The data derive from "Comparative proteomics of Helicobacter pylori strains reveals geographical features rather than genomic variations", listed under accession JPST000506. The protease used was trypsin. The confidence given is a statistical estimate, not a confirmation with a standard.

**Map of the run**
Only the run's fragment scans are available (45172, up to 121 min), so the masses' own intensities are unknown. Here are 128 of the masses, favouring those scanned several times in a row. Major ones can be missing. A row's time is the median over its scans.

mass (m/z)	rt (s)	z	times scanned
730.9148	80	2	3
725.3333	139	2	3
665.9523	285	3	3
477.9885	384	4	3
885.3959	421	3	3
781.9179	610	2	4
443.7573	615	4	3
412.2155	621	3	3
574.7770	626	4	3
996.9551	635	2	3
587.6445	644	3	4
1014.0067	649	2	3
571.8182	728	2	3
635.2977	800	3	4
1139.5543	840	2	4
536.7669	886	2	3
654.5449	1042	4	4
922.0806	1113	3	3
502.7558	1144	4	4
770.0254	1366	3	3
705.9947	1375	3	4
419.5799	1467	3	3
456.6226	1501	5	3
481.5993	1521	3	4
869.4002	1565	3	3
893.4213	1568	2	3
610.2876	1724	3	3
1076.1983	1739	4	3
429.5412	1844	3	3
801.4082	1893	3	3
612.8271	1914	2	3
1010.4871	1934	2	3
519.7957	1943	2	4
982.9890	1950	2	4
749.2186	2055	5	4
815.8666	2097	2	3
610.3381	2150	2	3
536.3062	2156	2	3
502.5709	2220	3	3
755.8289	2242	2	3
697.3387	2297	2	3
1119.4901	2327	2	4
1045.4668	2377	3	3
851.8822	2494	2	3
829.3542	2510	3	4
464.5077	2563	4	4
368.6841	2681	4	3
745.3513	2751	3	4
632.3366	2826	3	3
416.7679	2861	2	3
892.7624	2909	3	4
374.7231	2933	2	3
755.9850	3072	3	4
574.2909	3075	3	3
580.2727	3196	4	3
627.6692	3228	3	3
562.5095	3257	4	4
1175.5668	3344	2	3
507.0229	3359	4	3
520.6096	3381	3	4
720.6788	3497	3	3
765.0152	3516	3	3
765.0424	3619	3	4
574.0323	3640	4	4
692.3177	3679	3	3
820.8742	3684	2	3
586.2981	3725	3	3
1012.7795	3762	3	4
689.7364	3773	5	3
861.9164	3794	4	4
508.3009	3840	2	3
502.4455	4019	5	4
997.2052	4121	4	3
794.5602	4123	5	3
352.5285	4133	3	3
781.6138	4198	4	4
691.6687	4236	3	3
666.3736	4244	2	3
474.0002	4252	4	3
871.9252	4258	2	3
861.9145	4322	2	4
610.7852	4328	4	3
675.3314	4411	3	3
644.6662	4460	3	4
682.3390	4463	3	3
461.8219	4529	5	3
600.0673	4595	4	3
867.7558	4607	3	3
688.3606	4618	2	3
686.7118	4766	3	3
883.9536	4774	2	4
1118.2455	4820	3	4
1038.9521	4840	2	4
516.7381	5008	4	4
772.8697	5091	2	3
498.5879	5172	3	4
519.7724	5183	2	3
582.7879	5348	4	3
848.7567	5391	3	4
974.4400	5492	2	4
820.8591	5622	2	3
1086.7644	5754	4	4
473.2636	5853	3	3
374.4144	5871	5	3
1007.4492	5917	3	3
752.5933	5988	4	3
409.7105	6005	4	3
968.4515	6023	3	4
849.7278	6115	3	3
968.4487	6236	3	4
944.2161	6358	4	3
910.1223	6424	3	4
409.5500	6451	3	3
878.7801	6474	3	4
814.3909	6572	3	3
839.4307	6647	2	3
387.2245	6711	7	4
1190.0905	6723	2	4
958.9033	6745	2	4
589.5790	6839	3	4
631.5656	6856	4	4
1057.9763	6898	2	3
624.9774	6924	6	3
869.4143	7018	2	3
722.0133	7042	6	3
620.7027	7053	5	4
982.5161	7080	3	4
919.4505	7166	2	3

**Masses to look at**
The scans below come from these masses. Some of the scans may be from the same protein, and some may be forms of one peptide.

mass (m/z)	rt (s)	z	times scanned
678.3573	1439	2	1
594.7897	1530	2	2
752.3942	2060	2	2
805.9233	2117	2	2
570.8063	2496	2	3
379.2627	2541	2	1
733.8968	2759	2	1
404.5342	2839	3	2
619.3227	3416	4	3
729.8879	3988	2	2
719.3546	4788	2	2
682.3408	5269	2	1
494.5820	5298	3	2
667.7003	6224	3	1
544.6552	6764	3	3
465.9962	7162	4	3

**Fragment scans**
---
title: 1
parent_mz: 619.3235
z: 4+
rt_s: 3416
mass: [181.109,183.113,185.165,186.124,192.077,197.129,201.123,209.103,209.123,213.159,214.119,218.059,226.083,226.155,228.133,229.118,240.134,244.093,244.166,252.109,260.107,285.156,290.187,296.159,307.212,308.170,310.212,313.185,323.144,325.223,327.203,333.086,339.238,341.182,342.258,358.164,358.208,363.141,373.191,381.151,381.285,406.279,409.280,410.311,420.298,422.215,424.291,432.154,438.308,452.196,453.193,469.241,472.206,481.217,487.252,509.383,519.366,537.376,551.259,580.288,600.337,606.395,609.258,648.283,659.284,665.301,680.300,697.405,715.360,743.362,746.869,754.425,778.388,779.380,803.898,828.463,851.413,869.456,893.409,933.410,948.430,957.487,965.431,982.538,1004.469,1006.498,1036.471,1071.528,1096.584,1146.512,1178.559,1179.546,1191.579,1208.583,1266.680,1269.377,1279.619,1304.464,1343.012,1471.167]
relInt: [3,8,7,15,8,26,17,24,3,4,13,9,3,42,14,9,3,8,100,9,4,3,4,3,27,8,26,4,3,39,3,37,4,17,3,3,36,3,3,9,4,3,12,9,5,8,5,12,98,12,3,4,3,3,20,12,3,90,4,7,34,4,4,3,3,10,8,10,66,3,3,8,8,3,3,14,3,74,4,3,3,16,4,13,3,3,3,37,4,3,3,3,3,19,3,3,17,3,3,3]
Candidate peptides: {"KPVIVC(cam)GDLNVAHNEIDLENPK": "99%"}
Matched peaks:
244.17 → y2
438.31 → b4
537.38 → b5
869.46 → b8
715.36 → y6
226.16 → b2
325.22 → b3
333.09 → int C(cam)GD
1071.53 → y9
358.21 → y3
600.34 → y5
307.21 → b3-H2O
197.13 → int PV
310.21 → int PVI
209.10 → int AH
487.25 → y4
1208.58 → y10
341.18 → y3-NH3
1279.62 → y11
201.12 → int DL-CO
957.49 → y8
186.12 → int NV-CO
228.13 → int LN
982.54 → b9
214.12 → int NV
432.15 → int VC(cam)GD
452.20 → int AHNE
409.28 → int PVIV
509.38 → a5
697.41 → b6
252.11 → int HN
218.06 → int C(cam)G
381.15 → int HNE
229.12 → int DL
410.31 → a4
308.17 → int VAH
244.09 → int NE
754.43 → b7
422.22 → int NVAH
185.17 → int VI-CO
420.30 → b4-H2O
1096.58 → b10
469.24 → y4-H2O
260.11 → int VC(cam)
213.16 → int VI
519.37 → b5-H2O
363.14 → int HNE-H2O
1191.58 → y10-NH3
327.20 → int LNV
323.14 → int AHN
358.16 → int EID
181.11 → int AH-CO
285.16 → int NVA
472.21 → int NEID
226.08 → int NE-H2O
1266.68 → b12
746.87 → y13^2+
453.19 → int AHNE iso1
373.19 → int IVC(cam)

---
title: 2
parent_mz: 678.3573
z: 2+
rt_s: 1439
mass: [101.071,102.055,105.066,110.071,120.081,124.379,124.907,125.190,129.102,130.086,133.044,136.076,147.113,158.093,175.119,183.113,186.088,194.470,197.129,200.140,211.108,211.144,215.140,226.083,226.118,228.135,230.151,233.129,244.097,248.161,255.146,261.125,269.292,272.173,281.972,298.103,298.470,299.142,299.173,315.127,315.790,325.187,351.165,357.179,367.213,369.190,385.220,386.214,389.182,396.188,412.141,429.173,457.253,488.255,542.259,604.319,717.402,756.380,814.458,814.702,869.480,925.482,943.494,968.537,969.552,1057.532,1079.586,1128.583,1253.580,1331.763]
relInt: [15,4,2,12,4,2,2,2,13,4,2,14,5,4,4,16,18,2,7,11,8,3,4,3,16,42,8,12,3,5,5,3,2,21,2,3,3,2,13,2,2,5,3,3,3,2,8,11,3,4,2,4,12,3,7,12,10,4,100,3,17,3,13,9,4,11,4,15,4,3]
Candidate peptides: {"LNANEPLFANPR": "99%"}
Matched peaks:
814.46 → y7
228.14 → b2
272.17 → y2
186.09 → int NA
1128.58 → y10
299.17 → b3
943.49 → y8
604.32 → y5
457.25 → y4
1057.53 → y9
386.21 → y3
200.14 → a2
717.40 → y6
211.11 → b2-NH3
542.26 → b5
255.15 → y2-NH3
102.06 → immonium E
120.08 → immonium F
396.19 → b4-NH3
158.09 → y1-NH3
175.12 → y1
429.17 → int NANE
211.14 → int PL
226.08 → int NE-H2O
244.10 → int NE
925.48 → y8-H2O
315.13 → int ANE
369.19 → y3-NH3

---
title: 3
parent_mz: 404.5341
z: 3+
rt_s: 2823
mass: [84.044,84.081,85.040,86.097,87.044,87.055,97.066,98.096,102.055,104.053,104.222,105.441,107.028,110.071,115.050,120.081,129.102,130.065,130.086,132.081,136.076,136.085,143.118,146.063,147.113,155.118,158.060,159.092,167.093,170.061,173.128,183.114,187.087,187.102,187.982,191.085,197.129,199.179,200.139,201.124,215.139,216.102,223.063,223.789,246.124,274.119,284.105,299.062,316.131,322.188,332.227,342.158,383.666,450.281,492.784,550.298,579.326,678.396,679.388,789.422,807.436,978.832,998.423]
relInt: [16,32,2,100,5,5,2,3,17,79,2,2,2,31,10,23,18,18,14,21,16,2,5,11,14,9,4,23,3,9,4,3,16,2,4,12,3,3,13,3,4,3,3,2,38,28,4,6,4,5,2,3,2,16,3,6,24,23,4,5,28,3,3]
Candidate peptides: {"MSWEVEFRK": "90%"}
Matched peaks:
104.05 → immonium M
84.08 → immonium K-NH3
807.44 → y6
579.33 → y4
120.08 → immonium F
678.40 → y5
159.09 → immonium W
129.10 → y1-H2O
102.06 → immonium E
450.28 → y3
84.04 → immonium E-H2O
130.09 → y1-NH3
147.11 → y1
191.09 → a2
789.42 → y6-H2O
679.39 → y5 iso1

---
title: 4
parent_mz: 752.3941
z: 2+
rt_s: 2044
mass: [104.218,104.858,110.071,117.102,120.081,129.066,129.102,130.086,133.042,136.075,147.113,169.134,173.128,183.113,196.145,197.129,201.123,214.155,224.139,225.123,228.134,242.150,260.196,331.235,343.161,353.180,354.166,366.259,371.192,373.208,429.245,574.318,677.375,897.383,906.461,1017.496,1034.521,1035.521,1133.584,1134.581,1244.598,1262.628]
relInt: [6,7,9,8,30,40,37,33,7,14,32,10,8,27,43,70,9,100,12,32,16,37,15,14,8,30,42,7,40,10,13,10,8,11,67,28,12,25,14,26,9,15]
Candidate peptides: {"QIEVQGQFNEALK": "99%"}
Matched peaks:
214.16 → a2
906.46 → y8
354.17 → b3-NH3
371.19 → b3
242.15 → b2
129.10 → y1-H2O
130.09 → y1-NH3
147.11 → y1
225.12 → b2-NH3
120.08 → immonium F
353.18 → b3-H2O
1017.50 → y9-NH3
228.13 → int VQ
260.20 → y2
1262.63 → y11
331.24 → y3
1133.58 → y10
224.14 → b2-H2O
1034.52 → y9
574.32 → y5
1244.60 → b11

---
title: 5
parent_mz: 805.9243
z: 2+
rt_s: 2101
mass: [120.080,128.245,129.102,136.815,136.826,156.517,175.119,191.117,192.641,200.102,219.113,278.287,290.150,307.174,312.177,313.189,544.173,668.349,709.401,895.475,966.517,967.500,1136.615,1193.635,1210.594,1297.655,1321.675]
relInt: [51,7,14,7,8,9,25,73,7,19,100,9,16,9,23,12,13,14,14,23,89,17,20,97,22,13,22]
Candidate peptides: {"AFAQGGLANLEQVHR": "99%"}
Matched peaks:
219.11 → b2
1193.64 → y11
966.52 → y8
191.12 → a2
120.08 → immonium F
175.12 → y1
312.18 → y2
895.48 → y7
1136.62 → y10
200.10 → int AQ
290.15 → b3
668.35 → y5

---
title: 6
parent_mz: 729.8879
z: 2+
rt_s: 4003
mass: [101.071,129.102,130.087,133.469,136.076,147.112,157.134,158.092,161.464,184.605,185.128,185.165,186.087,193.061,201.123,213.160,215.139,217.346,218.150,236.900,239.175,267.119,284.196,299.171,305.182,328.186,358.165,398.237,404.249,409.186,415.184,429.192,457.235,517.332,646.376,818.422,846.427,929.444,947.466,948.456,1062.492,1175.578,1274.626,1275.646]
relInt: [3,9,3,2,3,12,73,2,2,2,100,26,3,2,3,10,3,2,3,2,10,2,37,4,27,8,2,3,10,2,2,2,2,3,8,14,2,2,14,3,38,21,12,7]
Candidate peptides: {"AIVLDEGDELVSAK": "99%"}
Matched peaks:
185.13 → b2
157.13 → a2
1062.49 → y10
284.20 → b3
305.18 → y3
185.17 → int IV-CO
1175.58 → y11
947.47 → y9
818.42 → y8
147.11 → y1
404.25 → y4
213.16 → int IV
129.10 → y1-H2O
328.19 → int VLD
646.38 → y6
948.46 → y9 iso1
517.33 → y5
130.09 → y1-NH3
218.15 → y2
201.12 → y2-NH3
415.18 → int LDEG
358.17 → int LDE
457.24 → int VLDE

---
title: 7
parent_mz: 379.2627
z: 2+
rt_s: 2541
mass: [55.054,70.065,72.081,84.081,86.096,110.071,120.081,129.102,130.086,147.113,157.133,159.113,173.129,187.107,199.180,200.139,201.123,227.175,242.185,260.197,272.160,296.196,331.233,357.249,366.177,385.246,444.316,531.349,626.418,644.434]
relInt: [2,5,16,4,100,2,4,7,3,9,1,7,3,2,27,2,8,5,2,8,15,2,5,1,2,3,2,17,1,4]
Candidate peptides: {"LLSLALK": "70%", "ILSLALK": "15%", "ILSIALK": "15%"}
These differ only by I and L, which have the same mass.
Matched peaks for the first candidate:
86.10 → immonium L/I
199.18 → a2
531.35 → y5
272.16 → int SLA
147.11 → y1
201.12 → int LS
260.20 → y2
129.10 → y1-H2O
331.23 → y3
227.18 → b2
644.43 → y6
84.08 → immonium K-NH3
385.25 → int LSLA
130.09 → y1-NH3
173.13 → int LS-CO
444.32 → y4
296.20 → b3-H2O
242.19 → y2-H2O
626.42 → y6-H2O

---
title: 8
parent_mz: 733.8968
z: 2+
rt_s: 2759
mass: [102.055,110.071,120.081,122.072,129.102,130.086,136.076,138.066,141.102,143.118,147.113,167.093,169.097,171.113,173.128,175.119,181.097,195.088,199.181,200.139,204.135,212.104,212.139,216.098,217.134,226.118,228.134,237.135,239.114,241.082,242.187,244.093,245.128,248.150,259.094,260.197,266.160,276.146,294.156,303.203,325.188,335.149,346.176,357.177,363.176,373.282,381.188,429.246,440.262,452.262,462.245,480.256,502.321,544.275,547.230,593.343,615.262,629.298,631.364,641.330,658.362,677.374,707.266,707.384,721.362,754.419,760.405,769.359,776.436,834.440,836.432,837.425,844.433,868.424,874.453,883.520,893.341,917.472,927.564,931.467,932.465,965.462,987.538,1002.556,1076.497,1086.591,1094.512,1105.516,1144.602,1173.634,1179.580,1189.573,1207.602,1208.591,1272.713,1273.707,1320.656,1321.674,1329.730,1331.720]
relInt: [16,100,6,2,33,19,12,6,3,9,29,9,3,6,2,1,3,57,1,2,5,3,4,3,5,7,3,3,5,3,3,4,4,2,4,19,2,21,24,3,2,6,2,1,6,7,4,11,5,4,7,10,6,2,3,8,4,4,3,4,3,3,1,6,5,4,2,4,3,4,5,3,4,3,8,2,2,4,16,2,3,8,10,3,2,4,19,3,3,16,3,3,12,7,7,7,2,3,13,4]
Candidate peptides: {"HGVSVLNEEELLK": "99%"}
Matched peaks:
110.07 → immonium H
195.09 → b2
129.10 → y1-H2O
147.11 → y1
294.16 → b3
276.15 → b3-H2O
260.20 → y2
130.09 → y1-NH3
1094.51 → b10
102.06 → immonium E
1173.63 → y10
1329.73 → y12
1207.60 → b11
987.54 → y8
480.26 → b5
167.09 → a2
593.34 → b6
965.46 → b9
874.45 → y7
1273.71 → y11 iso1
1272.71 → y11
462.25 → b5-H2O
373.28 → y3
1208.59 → b11 iso1
363.18 → b4-H2O
707.38 → b7
502.32 → y4
836.43 → b8
452.26 → a5
259.09 → int EE
244.09 → int NE
1086.59 → y9
381.19 → b4
631.36 → y5
216.10 → int NE-CO
837.43 → b8 iso1
242.19 → y2-H2O
1189.57 → b11-H2O
228.13 → int LN
241.08 → int EE-H2O
1076.50 → b10-H2O
200.14 → int LN-CO
760.41 → y6
266.16 → a3
357.18 → int LNE

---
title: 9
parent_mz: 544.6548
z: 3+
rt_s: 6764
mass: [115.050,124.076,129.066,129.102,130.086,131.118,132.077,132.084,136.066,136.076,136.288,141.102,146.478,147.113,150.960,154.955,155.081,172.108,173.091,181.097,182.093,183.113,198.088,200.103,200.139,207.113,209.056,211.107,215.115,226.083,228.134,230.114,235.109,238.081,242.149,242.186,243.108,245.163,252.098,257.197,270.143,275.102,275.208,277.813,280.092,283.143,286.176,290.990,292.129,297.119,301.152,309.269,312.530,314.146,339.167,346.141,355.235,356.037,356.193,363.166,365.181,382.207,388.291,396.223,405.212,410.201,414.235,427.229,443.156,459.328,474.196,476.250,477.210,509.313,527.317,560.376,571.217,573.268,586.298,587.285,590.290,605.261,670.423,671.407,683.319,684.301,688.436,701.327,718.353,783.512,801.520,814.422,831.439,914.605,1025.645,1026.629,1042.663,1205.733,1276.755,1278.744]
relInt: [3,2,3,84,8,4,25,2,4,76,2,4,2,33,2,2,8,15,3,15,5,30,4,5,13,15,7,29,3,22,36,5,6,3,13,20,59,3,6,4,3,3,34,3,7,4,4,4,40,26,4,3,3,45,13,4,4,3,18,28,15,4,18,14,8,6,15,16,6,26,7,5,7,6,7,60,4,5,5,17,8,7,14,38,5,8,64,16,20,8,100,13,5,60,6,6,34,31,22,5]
Candidate peptides: {"LNQAYQILQTALKK": "75%", "INQAYQILQTALKK": "25%"}
These differ only by I and L, which have the same mass.
Matched peaks for the first candidate:
801.52 → y7
129.10 → y1-H2O
136.08 → immonium Y
688.44 → y6
560.38 → y5
914.61 → y8
243.11 → int NQ
314.15 → int NQA
292.13 → int YQ
671.41 → y6-NH3
228.13 → b2
275.21 → y2
1042.66 → y9
147.11 → y1
1205.73 → y10
211.11 → b2-NH3
363.17 → int QAY
459.33 → y4
1276.76 → y11
242.19 → int LK
718.35 → b6
388.29 → y3
356.19 → b3
701.33 → b6-NH3
427.23 → b4
172.11 → int QA-CO
207.11 → int AY-CO
414.24 → int LQTA
670.42 → y6-H2O
242.15 → int QI
200.14 → a2
339.17 → b3-NH3
130.09 → y1-NH3
155.08 → int TA-H2O
783.51 → y7-H2O
590.29 → b5
405.21 → int YQI
477.21 → int NQAY
410.20 → b4-NH3
1025.65 → y9-NH3
235.11 → int AY
831.44 → b7
573.27 → b5-NH3
476.25 → int AYQI
200.10 → int QA
230.11 → int QT
257.20 → y2-H2O
355.24 → int QIL
286.18 → int TAL
301.15 → int QTA
283.14 → int QTA-H2O
215.12 → int NQ-CO
173.09 → int TA

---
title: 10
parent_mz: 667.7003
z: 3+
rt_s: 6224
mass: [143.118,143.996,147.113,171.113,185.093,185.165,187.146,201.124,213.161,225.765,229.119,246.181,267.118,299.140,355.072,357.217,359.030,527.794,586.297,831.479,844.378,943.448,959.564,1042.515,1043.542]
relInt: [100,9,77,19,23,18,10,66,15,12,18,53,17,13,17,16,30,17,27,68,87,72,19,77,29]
Candidate peptides: {"SEDRLNEVVKTELLEVK": "90%"}
Matched peaks:
844.38 → b7
147.11 → y1
1042.52 → b9
943.45 → b8
831.48 → y7
201.12 → int EV-CO
246.18 → y2
229.12 → int EV
357.22 → y3-H2O

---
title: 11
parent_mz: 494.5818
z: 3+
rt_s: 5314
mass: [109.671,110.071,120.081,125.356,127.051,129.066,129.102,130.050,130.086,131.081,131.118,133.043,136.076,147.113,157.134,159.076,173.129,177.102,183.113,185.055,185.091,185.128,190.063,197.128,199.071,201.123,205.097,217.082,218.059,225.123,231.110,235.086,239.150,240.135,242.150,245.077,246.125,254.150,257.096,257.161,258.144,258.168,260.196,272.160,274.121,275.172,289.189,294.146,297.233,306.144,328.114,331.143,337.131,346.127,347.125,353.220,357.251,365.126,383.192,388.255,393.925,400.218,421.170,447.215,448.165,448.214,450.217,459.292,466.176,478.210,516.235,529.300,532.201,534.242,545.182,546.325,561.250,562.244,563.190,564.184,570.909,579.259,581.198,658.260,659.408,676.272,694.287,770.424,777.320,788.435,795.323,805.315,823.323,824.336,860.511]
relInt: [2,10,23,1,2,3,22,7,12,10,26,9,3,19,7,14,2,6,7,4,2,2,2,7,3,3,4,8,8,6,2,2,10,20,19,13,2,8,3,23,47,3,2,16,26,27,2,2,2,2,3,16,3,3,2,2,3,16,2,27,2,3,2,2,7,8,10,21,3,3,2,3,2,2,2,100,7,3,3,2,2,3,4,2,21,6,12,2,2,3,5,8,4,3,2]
Candidate peptides: {"LC(cam)GFTDEISAIQK": "99%"}
Matched peaks:
546.33 → y5
258.14 → y2-NH3
275.17 → y2
388.26 → y3
274.12 → b2
120.08 → immonium F
257.16 → y2-H2O
129.10 → y1-H2O
659.41 → y6
459.29 → y4
147.11 → y1
242.15 → int IQ
272.16 → int ISA
331.14 → b3
365.13 → int C(cam)GF
159.08 → int SA
245.08 → int DE
130.09 → y1-NH3
694.29 → b6
131.08 → int SA-CO
450.22 → a4
133.04 → immonium C(cam)
217.08 → int TD
805.32 → b7-H2O
254.15 → int ISA-H2O
218.06 → int C(cam)G
561.25 → b5-H2O
157.13 → int AI-CO
183.11 → int IS-H2O
676.27 → b6-H2O
177.10 → int GF-CO
795.32 → a7
823.32 → b7
205.10 → int GF
529.30 → y5-NH3
478.21 → b4
258.17 → y2-H2O iso1
201.12 → int IS
466.18 → int C(cam)GFT
400.22 → int SAIQ
199.07 → int TD-H2O
346.13 → int TDE
824.34 → b7 iso1
328.11 → int TDE-H2O
562.24 → b5-H2O iso1
579.26 → b5
421.17 → int GFTD
246.13 → a2
173.13 → int IS-CO
306.14 → int GFT
185.13 → int AI
190.06 → int C(cam)G-CO

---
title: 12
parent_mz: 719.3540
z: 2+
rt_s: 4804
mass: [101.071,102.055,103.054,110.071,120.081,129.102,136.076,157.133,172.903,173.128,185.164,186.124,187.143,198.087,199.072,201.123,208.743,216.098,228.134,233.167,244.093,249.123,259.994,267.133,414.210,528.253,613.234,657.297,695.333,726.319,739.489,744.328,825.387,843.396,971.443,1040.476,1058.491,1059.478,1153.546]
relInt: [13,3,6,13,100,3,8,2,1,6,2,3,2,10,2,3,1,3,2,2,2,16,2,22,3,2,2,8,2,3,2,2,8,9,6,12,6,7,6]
Candidate peptides: {"IYHNESVQSLFT": "99%"}
Matched peaks:
120.08 → immonium F
267.13 → y2
249.12 → y2-H2O
110.07 → immonium H
101.07 → immonium Q
1040.48 → b9-H2O
198.09 → int QS-H2O
843.40 → b7
657.30 → b5
825.39 → b7-H2O
136.08 → immonium Y
1059.48 → b9 iso1
173.13 → int SL-CO
1153.55 → b10-H2O
1058.49 → b9
971.44 → b8
414.21 → b3
726.32 → b6-H2O
201.12 → int SL
216.10 → int QS
102.06 → y1-H2O
744.33 → b6
528.25 → b4
244.09 → int NE
228.13 → int VQ

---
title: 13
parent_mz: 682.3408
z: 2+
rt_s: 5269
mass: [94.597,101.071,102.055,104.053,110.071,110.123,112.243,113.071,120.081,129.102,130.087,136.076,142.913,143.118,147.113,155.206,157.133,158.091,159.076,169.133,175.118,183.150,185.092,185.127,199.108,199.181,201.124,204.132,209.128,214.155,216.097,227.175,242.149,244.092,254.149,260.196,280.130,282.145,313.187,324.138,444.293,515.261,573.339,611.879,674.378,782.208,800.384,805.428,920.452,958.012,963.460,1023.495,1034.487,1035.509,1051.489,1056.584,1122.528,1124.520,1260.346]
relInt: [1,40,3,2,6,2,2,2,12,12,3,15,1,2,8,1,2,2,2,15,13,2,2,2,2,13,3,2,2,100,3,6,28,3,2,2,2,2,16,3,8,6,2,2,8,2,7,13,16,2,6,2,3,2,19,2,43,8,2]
Candidate peptides: {"(cam)-AIAMDMTEGLVR": "65%", "something unlisted": "35%"}
Matched peaks:
214.16 → a2
1122.53 → y10
101.07 → a1
242.15 → b2
1051.49 → y9
920.45 → y8
313.19 → b3
175.12 → y1
805.43 → y7
444.29 → y4
674.38 → y6
102.06 → immonium E
104.05 → immonium M
573.34 → y5
157.13 → int IA-CO
185.13 → int IA
158.09 → y1-NH3

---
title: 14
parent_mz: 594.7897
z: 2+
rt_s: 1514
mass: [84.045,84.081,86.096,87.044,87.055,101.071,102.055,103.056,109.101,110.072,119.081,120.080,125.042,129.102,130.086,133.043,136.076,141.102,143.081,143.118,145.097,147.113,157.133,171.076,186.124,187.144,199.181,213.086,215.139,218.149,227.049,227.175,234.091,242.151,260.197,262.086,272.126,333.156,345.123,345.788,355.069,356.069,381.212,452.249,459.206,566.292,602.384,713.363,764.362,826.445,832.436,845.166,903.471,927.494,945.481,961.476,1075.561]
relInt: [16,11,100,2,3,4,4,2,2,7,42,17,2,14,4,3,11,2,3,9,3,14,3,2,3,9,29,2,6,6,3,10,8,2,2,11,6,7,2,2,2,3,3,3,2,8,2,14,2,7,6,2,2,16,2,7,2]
Candidate peptides: {"TC(cam)TLFNAYAK": "99%"}
Matched peaks:
86.10 → immonium L/I
120.08 → immonium F
927.49 → y8
129.10 → y1-H2O
713.36 → y6
147.11 → y1
262.09 → b2
136.08 → immonium Y
84.08 → immonium K-NH3
187.14 → int TL-CO
566.29 → y5
234.09 → a2
333.16 → int FNA
826.45 → y7
218.15 → y2
215.14 → int TL
130.09 → y1-NH3
381.21 → y3
452.25 → y4
87.06 → immonium N
133.04 → immonium C(cam)
345.12 → b3-H2O

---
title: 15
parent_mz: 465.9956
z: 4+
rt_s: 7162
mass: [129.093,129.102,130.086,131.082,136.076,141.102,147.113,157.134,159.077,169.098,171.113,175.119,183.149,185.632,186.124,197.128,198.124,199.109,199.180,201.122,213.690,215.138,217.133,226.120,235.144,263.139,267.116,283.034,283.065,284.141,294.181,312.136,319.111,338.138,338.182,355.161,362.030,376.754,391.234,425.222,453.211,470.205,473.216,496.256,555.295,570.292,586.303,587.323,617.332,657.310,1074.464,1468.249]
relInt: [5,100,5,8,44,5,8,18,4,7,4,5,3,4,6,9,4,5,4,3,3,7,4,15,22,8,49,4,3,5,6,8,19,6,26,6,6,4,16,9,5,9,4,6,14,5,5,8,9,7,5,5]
Candidate peptides: unidentified

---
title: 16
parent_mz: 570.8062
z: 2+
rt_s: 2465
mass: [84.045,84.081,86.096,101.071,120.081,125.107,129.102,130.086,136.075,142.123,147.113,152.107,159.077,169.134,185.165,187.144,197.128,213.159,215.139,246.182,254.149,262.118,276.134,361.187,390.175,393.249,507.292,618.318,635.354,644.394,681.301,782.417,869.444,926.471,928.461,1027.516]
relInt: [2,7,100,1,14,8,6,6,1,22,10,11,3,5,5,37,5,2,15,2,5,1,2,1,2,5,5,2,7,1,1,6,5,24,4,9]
Candidate peptides: {"LTGSFQNFVK": "99%"}
Matched peaks:
86.10 → immonium L/I
187.14 → a2
926.47 → y8
215.14 → b2
120.08 → immonium F
147.11 → y1
1027.52 → y9
84.08 → immonium K-NH3
635.35 → y5
130.09 → y1-NH3
129.10 → y1-H2O
782.42 → y6
507.29 → y4
393.25 → y3
869.44 → y7
254.15 → b3-H2O
197.13 → b2-H2O
159.08 → int TG
276.13 → int FQ
246.18 → y2
390.18 → int FQN
618.32 → y5-NH3
84.05 → immonium Q-NH3
361.19 → int NFV
101.07 → immonium Q
262.12 → int NF

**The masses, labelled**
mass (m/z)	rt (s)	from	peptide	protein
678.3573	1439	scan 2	LNANEPLFANPR	ligA
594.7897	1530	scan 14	TC(cam)TLFNAYAK	a variant or close relative of Uncharacterized protein (A0A1Q9JBX2)
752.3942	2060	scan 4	QIEVQGQFNEALK	Prohibitin family protein (A0ABD7CBP3)
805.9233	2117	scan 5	AFAQGGLANLEQVHR	Phospho-2-dehydro-3-deoxyheptonate aldolase (A0ABD7CAH2)
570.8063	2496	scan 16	LTGSFQNFVK	babB
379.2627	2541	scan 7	LLSLALK (I or L uncertain)	pyrC (or a close relative)
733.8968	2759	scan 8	HGVSVLNEEELLK	ligA
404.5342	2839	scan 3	MSWEVEFRK	Exodeoxyribonuclease III (A0AB36S204)
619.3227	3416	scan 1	KPVIVC(cam)GDLNVAHNEIDLENPK	Exodeoxyribonuclease III (A0AB36S204)
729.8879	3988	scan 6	AIVLDEGDELVSAK	gyrA
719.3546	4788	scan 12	IYHNESVQSLFT	prs
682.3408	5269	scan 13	(cam)-AIAMDMTEGLVR (uncertain)	atpD, if the peptide is right
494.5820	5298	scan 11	LC(cam)GFTDEISAIQK	a variant or close relative of babB
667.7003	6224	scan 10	SEDRLNEVVKTELLEVK	a variant or close relative of gyrA
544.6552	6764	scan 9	LNQAYQILQTALKK (I or L uncertain)	babB
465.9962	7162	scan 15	unknown	-

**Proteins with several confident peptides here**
- Scans 1 and 3: 2 peptides of Exodeoxyribonuclease III (BB468_07545, A0AB36S204). These scans cover residues 120-128 and 137-158 of its 250 residues.
- Scans 2 and 8: 2 peptides of DNA ligase (ligA, O25336). These scans cover residues 183-194 and 638-650 of its 656 residues.
- Scans 6 and 10: 2 peptides of DNA gyrase subunit A (gyrA, P48370) or of its close relatives.
- Scans 9, 11 and 16: 3 peptides of Adhesin-binding fucosylated histo-blood group antigen (babB, Q7WV74) or of its close relatives.